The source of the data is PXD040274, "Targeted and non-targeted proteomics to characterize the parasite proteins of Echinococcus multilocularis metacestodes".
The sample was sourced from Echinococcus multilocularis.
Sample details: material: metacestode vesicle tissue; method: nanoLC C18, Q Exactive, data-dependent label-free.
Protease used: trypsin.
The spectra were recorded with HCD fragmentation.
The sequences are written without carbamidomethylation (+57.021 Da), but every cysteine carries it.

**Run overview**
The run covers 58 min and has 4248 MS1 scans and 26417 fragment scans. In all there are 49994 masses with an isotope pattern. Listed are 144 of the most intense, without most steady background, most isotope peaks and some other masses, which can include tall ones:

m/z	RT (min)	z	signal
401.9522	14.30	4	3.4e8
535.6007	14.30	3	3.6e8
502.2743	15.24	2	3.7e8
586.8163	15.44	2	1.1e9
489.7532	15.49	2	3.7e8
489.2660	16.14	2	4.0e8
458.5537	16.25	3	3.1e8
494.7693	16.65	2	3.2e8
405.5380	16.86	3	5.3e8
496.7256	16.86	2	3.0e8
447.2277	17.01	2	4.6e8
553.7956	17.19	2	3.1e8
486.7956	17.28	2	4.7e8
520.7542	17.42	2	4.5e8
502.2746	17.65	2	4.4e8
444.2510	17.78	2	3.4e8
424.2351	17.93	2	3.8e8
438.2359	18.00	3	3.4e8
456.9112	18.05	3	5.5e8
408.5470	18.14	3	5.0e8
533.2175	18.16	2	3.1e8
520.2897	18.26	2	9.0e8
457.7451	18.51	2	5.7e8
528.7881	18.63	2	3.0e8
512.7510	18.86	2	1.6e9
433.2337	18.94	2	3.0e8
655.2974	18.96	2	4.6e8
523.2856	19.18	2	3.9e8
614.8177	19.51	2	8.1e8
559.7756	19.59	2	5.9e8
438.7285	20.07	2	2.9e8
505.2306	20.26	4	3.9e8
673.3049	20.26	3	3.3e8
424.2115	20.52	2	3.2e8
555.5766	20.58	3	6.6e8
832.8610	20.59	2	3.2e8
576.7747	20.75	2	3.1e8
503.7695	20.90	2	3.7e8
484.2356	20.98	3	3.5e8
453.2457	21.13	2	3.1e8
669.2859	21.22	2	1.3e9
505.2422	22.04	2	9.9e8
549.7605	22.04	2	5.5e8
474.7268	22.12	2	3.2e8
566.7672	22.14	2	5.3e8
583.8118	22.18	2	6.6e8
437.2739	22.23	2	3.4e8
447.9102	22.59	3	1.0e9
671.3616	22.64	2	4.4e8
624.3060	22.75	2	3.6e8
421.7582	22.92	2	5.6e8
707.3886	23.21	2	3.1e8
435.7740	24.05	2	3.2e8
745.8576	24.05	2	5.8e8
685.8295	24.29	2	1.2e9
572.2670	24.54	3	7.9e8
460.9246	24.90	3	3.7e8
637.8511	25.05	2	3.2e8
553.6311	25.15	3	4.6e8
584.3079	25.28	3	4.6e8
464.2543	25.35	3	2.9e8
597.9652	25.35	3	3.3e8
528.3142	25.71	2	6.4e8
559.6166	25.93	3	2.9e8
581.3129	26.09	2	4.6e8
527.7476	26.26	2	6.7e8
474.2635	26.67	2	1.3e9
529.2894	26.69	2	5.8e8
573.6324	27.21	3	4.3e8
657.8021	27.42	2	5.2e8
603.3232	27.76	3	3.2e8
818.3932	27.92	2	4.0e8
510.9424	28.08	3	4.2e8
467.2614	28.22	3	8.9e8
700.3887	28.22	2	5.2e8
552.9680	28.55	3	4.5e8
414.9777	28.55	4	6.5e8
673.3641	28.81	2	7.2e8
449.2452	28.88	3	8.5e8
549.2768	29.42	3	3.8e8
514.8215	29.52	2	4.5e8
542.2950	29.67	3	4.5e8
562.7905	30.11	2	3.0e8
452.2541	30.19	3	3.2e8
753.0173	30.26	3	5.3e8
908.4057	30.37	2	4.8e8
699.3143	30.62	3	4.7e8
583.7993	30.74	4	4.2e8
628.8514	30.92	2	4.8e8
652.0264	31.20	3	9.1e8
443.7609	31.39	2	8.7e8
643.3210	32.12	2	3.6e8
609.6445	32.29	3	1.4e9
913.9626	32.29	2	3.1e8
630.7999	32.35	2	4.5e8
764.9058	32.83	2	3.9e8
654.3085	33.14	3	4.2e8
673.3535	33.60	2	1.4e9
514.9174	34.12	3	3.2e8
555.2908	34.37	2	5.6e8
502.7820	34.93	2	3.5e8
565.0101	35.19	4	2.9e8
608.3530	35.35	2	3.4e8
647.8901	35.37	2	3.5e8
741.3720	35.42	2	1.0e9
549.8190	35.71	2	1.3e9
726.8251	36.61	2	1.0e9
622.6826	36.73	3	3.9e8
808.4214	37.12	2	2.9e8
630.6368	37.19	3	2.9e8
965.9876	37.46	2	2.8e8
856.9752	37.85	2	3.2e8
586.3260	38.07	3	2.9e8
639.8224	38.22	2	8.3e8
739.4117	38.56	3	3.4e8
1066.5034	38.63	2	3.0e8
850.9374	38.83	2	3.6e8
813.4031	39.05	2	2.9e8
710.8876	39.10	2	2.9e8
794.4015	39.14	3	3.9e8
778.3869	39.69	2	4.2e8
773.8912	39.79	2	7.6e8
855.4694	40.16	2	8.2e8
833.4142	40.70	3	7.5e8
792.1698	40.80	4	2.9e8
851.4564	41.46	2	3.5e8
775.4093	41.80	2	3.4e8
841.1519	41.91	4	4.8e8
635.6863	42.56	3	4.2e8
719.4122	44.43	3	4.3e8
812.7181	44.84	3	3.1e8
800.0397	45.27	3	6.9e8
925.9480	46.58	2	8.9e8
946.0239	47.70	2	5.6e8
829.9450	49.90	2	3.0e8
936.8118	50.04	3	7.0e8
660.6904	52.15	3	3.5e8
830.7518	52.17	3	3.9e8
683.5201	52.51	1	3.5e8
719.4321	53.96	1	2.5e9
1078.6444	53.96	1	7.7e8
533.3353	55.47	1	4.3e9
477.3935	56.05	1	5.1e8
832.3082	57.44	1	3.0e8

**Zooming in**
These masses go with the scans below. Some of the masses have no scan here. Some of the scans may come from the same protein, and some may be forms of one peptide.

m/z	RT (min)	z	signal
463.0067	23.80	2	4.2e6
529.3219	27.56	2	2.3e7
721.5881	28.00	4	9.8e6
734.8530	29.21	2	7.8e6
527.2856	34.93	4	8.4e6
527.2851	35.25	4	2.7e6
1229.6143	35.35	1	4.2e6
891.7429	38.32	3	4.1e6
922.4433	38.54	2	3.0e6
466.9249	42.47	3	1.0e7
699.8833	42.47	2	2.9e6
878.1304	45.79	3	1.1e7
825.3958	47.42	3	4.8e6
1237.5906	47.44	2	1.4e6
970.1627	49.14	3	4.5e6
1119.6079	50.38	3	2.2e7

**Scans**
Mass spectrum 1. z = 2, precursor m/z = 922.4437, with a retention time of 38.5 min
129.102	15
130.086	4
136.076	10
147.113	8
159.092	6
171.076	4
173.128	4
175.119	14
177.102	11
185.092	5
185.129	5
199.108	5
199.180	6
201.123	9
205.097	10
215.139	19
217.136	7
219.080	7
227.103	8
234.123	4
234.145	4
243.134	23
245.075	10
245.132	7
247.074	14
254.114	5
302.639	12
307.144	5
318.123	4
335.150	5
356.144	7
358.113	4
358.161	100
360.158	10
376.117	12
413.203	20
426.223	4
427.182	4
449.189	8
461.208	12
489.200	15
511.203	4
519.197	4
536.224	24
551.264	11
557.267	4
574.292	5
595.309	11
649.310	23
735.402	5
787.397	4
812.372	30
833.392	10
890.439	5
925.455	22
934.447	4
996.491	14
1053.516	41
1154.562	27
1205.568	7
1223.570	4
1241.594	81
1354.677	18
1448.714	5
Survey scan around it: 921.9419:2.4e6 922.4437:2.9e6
Possible sequences:
1. LEDMISTGALYLSNCR via the M+1 peak | very high, 99%
Source protein: ATP-dependent RNA helicase (EmuJ_000545600, A0A068Y0A4)
Ion assignments: y1 175.119, y2 335.150, y3 449.189, y4 536.224, y5 649.310, y6 812.372, y7 925.455, y8 996.491, y9 1053.516, y10 1154.562, y11 1241.594, y12 1354.677, b2 243.134, b3 358.161, b4 489.200, y2-NH3 318.123, y4-NH3 519.197, a2 215.139, a4 461.208, internal IS-CO 173.128, internal AL 185.129, internal IS 201.123, internal MI-CO 217.136, internal DM-CO 219.080, internal ED 245.075, internal MI 245.132, internal DM 247.074, internal DMI 360.158, internal EDM 376.117, Imm-Y 136.076

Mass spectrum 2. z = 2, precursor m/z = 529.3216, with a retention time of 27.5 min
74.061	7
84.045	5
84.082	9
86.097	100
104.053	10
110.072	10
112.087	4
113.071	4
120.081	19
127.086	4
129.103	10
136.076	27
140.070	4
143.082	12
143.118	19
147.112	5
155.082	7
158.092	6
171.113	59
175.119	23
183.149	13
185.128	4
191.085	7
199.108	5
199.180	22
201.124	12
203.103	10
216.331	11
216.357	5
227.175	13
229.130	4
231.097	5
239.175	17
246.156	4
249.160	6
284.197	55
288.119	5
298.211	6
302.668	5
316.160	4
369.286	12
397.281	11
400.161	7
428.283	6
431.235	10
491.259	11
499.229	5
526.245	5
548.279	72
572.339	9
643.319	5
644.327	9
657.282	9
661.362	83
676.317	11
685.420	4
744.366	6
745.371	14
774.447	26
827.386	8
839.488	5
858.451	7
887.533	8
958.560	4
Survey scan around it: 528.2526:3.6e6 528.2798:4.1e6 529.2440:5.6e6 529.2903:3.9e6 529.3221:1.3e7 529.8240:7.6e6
Possible sequences:
1. VALIIGGTSAR | very high, 99%
Source protein: ATP-dependent RNA helicase (EmuJ_000545600, A0A068Y0A4)
Ion assignments: y1 175.119, y2 246.156, y5 491.259, y6 548.279, y7 661.362, y8 774.447, y9 887.533, y10 958.560, b2 171.113, b3 284.197, b4 397.281, y1-NH3 158.092, y2-NH3 229.130, y3-NH3 316.160, a2 143.118, a4 369.286, internal AL 185.128, internal LI-CO 199.180, internal LI 227.175, internal ALI 298.211, Imm-T 74.061, Imm-L/I 86.097, Imm-R-NH3 112.087

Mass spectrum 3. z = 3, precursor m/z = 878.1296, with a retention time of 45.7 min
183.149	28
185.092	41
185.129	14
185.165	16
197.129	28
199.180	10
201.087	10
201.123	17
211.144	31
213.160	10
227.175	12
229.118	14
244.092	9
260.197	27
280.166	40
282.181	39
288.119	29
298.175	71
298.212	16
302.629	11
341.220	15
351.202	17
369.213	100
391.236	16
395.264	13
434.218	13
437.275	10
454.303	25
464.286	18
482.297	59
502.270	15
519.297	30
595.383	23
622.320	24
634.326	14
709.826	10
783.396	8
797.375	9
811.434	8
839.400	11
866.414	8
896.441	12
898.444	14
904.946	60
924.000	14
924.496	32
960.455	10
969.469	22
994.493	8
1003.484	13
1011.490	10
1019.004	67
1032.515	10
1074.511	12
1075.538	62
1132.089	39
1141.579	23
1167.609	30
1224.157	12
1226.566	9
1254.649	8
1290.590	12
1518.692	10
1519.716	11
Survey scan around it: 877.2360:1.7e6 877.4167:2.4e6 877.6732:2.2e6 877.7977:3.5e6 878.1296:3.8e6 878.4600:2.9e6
Possible sequences:
1. SPLALIVEPSRELAEQTYDQMIK via the M+1 peak | very high, 99%
Source protein: ATP-dependent RNA helicase (EmuJ_000545600, A0A068Y0A4)
Ion assignments: y2 260.197, y3 391.236, y4 519.297, y5 634.326, y6 797.375, y7 898.444, y10 1226.566, y15++ 904.946, y16++ 969.469, y17++ 1019.004, y18++ 1075.538, y19++ 1132.089, y20++ 1167.609, y21++ 1224.157, b2 185.092, b3 298.175, b4 369.213, b5 482.297, b6 595.383, y4-NH3 502.270, y15-NH3++ 896.441, y16-H2O++ 960.455, b3-H2O 280.166, b4-H2O 351.202, b5-H2O 464.286, a4 341.220, a5 454.303, internal PL-CO 183.149, internal LA 185.129, internal IV-CO 185.165, internal LI-CO 199.180, internal AE 201.087, internal VE-CO 201.123, internal PL 211.144, internal IV 213.160, internal LI 227.175, internal VE 229.118, internal DQ 244.092, internal PLA 282.181, internal LAL 298.212, internal PLAL 395.264

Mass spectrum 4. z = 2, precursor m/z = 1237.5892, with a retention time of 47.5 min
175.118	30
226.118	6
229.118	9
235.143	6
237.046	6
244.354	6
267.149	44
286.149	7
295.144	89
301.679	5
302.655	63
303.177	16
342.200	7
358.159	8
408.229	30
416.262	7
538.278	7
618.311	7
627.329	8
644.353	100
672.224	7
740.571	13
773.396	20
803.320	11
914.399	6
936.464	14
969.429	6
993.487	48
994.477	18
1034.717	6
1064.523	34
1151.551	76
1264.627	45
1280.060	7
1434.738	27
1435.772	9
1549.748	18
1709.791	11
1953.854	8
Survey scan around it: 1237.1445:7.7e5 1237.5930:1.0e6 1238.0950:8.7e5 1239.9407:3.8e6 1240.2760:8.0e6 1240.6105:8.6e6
Possible sequences:
1. FFILDECDGLLSAGYEPMIQR | very high, 99%
Source protein: ATP-dependent RNA helicase (EmuJ_000545600, A0A068Y0A4)
Ion assignments: y1 175.118, y2 303.177, y3 416.262, y5 644.353, y6 773.396, y7 936.464, y8 993.487, y9 1064.523, y10 1151.551, y11 1264.627, y13 1434.738, y14 1549.748, y15 1709.791, y17 1953.854, b2 295.144, b3 408.229, y2-NH3 286.149, y5-NH3 627.329, a2 267.149, internal LD 229.118, internal ILD 342.200, internal LDE 358.159

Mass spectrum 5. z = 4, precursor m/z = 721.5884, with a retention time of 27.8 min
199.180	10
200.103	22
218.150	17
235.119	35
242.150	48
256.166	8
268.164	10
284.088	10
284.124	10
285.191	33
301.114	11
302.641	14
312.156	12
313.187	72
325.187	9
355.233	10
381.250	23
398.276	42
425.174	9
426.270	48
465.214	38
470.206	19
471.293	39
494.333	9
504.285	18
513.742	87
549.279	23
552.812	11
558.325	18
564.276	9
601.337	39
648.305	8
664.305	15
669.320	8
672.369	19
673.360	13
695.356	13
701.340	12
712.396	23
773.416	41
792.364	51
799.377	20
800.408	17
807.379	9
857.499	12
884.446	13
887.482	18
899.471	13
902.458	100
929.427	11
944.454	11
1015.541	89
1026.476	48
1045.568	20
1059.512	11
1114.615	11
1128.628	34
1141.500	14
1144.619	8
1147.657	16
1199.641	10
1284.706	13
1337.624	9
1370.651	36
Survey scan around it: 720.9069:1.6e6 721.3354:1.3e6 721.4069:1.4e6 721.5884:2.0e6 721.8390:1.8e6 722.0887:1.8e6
Possible sequences:
1. GQDSVPETVHHVVCPVDPHQDTSWR via the M+1 peak | high, 90%
Source protein: ATP-dependent RNA helicase (EmuJ_000545600, A0A068Y0A4)
Ion assignments: y4 549.279, y5 664.305, y6 792.364, y7 929.427, y7++ 465.214, y8 1026.476, y8++ 513.742, y9 1141.500, y11 1337.624, y11++ 669.320, y20+++ 799.377, b3 301.114, b3-NH3 284.088, internal PVD 312.156, internal PETVH 564.276, internal PETVHH 701.340

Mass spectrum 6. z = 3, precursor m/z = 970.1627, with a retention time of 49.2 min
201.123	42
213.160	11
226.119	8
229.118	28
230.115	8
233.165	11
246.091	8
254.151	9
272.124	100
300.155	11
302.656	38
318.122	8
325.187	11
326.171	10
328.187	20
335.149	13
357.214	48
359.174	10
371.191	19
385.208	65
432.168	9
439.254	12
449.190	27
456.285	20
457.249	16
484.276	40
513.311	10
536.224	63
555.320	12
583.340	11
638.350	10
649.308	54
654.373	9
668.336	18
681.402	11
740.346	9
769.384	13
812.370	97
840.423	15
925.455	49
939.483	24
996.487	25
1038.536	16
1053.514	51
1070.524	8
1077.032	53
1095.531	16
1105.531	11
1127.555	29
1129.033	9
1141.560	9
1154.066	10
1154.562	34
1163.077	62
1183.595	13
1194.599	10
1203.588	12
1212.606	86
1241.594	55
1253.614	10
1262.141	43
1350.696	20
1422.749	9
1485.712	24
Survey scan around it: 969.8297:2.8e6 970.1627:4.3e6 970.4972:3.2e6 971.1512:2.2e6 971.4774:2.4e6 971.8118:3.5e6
Possible sequences:
1. GVDIVVATPGRLEDMISTGALYLSNCR via the M+1 peak | very high, 99%
Source protein: ATP-dependent RNA helicase (EmuJ_000545600, A0A068Y0A4)
Ion assignments: y2 335.149, y3 449.190, y4 536.224, y5 649.308, y6 812.370, y7 925.455, y8 996.487, y9 1053.514, y10 1154.562, y11 1241.594, y13 1485.712, y19++ 1077.032, y20++ 1127.555, y21++ 1163.077, y22++ 1212.606, y23++ 1262.141, b3 272.124, b4 385.208, b5 484.276, b6 583.340, b7 654.373, b14 1422.749, y2-NH3 318.122, y3-NH3 432.168, y21-H2O++ 1154.066, y22-H2O++ 1203.588, y23-NH3++ 1253.614, a4 357.214, a5 456.285, internal IS 201.123, internal IV 213.160, internal DI 229.118, internal TGA 230.115, internal VDI 328.187, internal PGRLED 668.336

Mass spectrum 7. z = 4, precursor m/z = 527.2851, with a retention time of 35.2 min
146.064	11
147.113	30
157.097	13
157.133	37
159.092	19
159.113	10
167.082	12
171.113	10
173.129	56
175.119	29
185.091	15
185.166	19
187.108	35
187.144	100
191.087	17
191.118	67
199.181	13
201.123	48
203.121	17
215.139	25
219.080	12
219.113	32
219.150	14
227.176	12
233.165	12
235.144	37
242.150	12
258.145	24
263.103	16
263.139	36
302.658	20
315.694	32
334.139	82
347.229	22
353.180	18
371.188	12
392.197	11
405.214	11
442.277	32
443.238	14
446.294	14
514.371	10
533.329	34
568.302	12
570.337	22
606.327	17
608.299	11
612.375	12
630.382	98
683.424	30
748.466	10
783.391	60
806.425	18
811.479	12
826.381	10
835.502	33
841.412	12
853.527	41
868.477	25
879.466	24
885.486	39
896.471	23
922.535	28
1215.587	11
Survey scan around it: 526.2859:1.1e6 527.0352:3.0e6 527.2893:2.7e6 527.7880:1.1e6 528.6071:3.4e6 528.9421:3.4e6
Possible sequences:
1. AFDVPPHHVSAGLFPSVSLK via the M+1 peak | high, 90%
Source protein: ATP-dependent RNA helicase (EmuJ_000545600, A0A068Y0A4)
Ion assignments: y1 147.113, y3 347.229, y4 446.294, y5 533.329, y6 630.382, y6++ 315.694, b2 219.113, b3 334.139, b12 1215.587, b12++ 608.299, y4-NH3++ 215.139, y6-H2O 612.375, a2 191.118, internal AGL 242.150, internal VSA 258.145, internal PPHHV 568.302

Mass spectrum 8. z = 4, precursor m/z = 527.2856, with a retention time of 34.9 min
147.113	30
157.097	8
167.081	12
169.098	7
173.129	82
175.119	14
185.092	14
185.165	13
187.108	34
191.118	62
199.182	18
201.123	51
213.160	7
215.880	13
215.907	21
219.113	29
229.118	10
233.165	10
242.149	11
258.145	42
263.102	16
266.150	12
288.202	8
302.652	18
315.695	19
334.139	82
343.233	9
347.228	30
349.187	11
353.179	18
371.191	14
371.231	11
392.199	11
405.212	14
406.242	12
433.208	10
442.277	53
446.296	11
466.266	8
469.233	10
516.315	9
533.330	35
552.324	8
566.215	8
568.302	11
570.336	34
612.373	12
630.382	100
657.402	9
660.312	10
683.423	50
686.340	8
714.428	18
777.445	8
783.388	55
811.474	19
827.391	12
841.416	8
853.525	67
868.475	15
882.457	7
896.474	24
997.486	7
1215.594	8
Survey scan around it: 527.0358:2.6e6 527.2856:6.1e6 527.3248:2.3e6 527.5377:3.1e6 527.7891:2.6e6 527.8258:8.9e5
Possible sequences:
1. AFDVPPHHVSAGLFPSVSLK via the M+1 peak | very high, 99%
Source protein: ATP-dependent RNA helicase (EmuJ_000545600, A0A068Y0A4)
Ion assignments: y1 147.113, y3 347.228, y4 446.296, y5 533.330, y6 630.382, y6++ 315.695, y7 777.445, b2 219.113, b3 334.139, b4 433.208, b12 1215.594, y6-H2O 612.373, a2 191.118, a4 405.212, internal AGL 242.149, internal VSA 258.145, internal PSVS 371.191, internal PPHH 469.233, internal PPHHV 568.302

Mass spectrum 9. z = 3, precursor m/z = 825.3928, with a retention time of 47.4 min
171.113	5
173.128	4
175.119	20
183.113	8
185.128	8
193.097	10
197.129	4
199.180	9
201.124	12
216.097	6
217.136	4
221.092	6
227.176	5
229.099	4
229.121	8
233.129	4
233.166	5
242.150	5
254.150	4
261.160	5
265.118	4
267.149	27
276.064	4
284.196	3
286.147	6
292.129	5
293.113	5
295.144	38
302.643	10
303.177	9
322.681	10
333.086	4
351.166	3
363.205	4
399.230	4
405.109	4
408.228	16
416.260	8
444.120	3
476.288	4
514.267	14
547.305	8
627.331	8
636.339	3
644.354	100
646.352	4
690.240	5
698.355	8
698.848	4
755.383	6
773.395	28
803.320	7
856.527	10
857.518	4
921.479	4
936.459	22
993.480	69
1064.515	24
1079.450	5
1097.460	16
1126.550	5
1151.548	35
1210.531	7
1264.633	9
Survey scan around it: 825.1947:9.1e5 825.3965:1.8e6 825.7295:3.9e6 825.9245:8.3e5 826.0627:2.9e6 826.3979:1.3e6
The same neutral mass as scan 4, in a different charge state and at about the same time. Shared peaks include scan 4's y3, y5, y6, y7, y8, y9, y10 and y11.
Possible sequences:
1. FFILDECDGLLSAGYEPMIQR | very high, 99%
Source protein: ATP-dependent RNA helicase (EmuJ_000545600, A0A068Y0A4)
Ion assignments: y1 175.119, y2 303.177, y3 416.260, y4 547.305, y5 644.354, y5++ 322.681, y6 773.395, y7 936.459, y8 993.480, y9 1064.515, y10 1151.548, y11 1264.633, b2 295.144, b3 408.228, b5 636.339, b9 1097.460, y2-NH3 286.147, y5-NH3 627.331, y6-H2O 755.383, b9-H2O 1079.450, a2 267.149, internal GL 171.113, internal LS-CO 173.128, internal LS-H2O 183.113, internal GY-CO 193.097, internal IL-CO 199.180, internal LS 201.124, internal SAG 216.097, internal GY 221.092, internal IL 227.176, internal PM 229.099, internal FI-CO 233.166, internal IQ 242.150, internal FI 261.160, internal YE-CO 265.118, internal CD 276.064, internal GLL 284.196, internal AGY 292.129, internal YE 293.113, internal CDG 333.086, internal DEC 405.109

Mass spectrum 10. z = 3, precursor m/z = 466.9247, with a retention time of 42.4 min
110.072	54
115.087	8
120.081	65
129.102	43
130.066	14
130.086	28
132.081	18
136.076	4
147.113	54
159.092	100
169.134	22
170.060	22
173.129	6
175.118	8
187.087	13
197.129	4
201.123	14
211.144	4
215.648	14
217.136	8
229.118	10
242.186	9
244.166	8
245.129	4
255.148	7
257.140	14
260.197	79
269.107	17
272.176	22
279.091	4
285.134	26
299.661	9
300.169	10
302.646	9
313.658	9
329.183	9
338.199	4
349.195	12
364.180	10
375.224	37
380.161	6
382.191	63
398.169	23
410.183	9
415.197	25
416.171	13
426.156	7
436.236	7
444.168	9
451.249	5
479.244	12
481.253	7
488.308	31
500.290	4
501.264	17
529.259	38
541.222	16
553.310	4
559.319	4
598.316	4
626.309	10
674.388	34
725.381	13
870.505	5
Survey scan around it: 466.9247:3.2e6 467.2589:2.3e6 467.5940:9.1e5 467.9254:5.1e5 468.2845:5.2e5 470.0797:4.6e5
Possible sequences:
1. LMHFPVWIDLK | very high, 99%
Source protein: ATP-dependent RNA helicase (EmuJ_000545600, A0A068Y0A4)
Ion assignments: y1 147.113, y2 260.197, y3 375.224, y4 488.308, y5 674.388, y7 870.505, b2 245.129, b3 382.191, b4 529.259, b5 626.309, b5++ 313.658, b6 725.381, y1-H2O 129.102, y1-NH3 130.086, y2-H2O 242.186, y5-NH3++ 329.183, y8-H2O++ 500.290, b3-H2O 364.180, a2 217.136, a4 501.264, a5 598.316, internal PV-CO 169.134, internal PV 197.129, internal ID-CO 201.123, internal ID 229.118, internal HF-CO 257.140, internal MH 269.107, internal WI-CO 272.176, internal HF 285.134, internal WI 300.169, internal WID 415.197, internal HFPV 481.253, Imm-H 110.072, Imm-F 120.081, Imm-W 159.092

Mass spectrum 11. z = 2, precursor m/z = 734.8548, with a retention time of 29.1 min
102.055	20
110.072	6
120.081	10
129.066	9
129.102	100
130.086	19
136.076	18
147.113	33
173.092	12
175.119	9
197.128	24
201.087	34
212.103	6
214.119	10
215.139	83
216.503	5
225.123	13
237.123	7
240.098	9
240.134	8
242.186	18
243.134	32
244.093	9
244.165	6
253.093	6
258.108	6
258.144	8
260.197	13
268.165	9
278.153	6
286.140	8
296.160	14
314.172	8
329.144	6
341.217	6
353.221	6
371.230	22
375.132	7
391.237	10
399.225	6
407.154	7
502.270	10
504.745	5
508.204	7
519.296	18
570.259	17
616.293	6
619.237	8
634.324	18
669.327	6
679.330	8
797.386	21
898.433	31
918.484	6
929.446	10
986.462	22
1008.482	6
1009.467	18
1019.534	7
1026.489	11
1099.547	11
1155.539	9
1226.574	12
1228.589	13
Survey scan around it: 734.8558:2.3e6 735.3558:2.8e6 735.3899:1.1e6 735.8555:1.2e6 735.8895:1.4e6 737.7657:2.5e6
Possible sequences:
1. ELAEQTYDQMIK | very high, 99%
Source protein: ATP-dependent RNA helicase (EmuJ_000545600, A0A068Y0A4)
Ion assignments: y1 147.113, y2 260.197, y3 391.237, y4 519.296, y5 634.324, y6 797.386, y7 898.433, y8 1026.489, y9 1155.539, y10 1226.574, b2 243.134, b3 314.172, y1-H2O 129.102, y1-NH3 130.086, y2-H2O 242.186, y4-NH3 502.270, y8-H2O 1008.482, y8-NH3 1009.467, y8-H2O++ 504.745, b2-H2O 225.123, b3-H2O 296.160, a1 102.055, a2 215.139, internal AE-CO 173.092, internal AE 201.087, internal EQ-H2O 240.098, internal DQ 244.093, internal EQ 258.108, internal AEQ 329.144, internal DQM 375.132, internal YDQ 407.154, internal QTYD 508.204, Imm-Y 136.076

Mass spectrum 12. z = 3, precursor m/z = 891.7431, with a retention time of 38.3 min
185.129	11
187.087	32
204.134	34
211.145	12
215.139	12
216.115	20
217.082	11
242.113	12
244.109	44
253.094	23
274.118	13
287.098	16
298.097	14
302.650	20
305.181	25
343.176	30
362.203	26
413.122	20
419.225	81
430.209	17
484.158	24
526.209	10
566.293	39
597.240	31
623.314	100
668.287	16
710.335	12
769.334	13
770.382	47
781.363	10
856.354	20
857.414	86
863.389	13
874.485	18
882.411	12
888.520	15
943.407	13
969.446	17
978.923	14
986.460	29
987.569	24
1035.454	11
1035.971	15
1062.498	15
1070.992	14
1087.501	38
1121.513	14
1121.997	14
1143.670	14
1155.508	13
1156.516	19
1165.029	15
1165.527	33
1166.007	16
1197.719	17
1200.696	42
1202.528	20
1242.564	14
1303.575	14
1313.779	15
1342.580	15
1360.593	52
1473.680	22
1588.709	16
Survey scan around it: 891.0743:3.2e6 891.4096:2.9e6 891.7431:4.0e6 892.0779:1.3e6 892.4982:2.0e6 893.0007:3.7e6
Possible sequences:
1. VGWSTALACHDIGTDTESFGFGGTGK via the M+2 peak | very high, 99%
Source protein: ATP-dependent RNA helicase (EmuJ_000545600, A0A068Y0A4)
Ion assignments: y2 204.134, y3 305.181, y4 362.203, y5 419.225, y6 566.293, y7 623.314, y8 770.382, y9 857.414, y10 986.460, y11 1087.501, y12 1202.528, y13 1303.575, y14 1360.593, y15 1473.680, y16 1588.709, y17++ 863.389, y18++ 943.407, y19++ 978.923, y20++ 1035.454, y21++ 1070.992, y22++ 1121.513, y23++ 1165.029, b3 343.176, b4 430.209, b22++ 1155.508, y14-H2O 1342.580, y23-NH3++ 1156.516, internal AL 185.129, internal TD 217.082, internal GW 244.109, internal HD 253.094, internal WS 274.118, internal CH 298.097, internal CHD 413.122, internal ACHD 484.158, internal CHDI 526.209, y23++ iso1 1165.527

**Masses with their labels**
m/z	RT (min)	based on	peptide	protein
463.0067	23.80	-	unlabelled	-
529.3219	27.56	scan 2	VALIIGGTSAR	ATP-dependent RNA helicase (A0A068Y0A4)
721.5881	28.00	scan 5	GQDSVPETVHHVVCPVDPHQDTSWR via the M+1 peak	ATP-dependent RNA helicase (A0A068Y0A4)
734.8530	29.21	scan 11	ELAEQTYDQMIK	ATP-dependent RNA helicase (A0A068Y0A4)
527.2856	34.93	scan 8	AFDVPPHHVSAGLFPSVSLK via the M+1 peak	ATP-dependent RNA helicase (A0A068Y0A4)
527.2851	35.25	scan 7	AFDVPPHHVSAGLFPSVSLK via the M+1 peak	ATP-dependent RNA helicase (A0A068Y0A4)
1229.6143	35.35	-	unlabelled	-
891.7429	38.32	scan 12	VGWSTALACHDIGTDTESFGFGGTGK via the M+2 peak	ATP-dependent RNA helicase (A0A068Y0A4)
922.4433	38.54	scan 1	LEDMISTGALYLSNCR via the M+1 peak	ATP-dependent RNA helicase (A0A068Y0A4)
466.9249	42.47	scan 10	LMHFPVWIDLK	ATP-dependent RNA helicase (A0A068Y0A4)
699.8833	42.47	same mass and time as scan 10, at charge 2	LMHFPVWIDLK	ATP-dependent RNA helicase (A0A068Y0A4)
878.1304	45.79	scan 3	SPLALIVEPSRELAEQTYDQMIK via the M+1 peak	ATP-dependent RNA helicase (A0A068Y0A4)
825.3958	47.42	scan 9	FFILDECDGLLSAGYEPMIQR	ATP-dependent RNA helicase (A0A068Y0A4)
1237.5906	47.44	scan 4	FFILDECDGLLSAGYEPMIQR	ATP-dependent RNA helicase (A0A068Y0A4)
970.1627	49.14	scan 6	GVDIVVATPGRLEDMISTGALYLSNCR via the M+1 peak	ATP-dependent RNA helicase (A0A068Y0A4)
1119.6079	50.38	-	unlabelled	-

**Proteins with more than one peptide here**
- Scans 1, 2, 3, 4, 5, 6, 7, 8, 9, 10, 11 and 12: 10 peptides of ATP-dependent RNA helicase (EmuJ_000545600, A0A068Y0A4). These scans cover residues 150-175, 218-237, 289-311, 323-333, 342-389 and 425-460 of its 744 residues.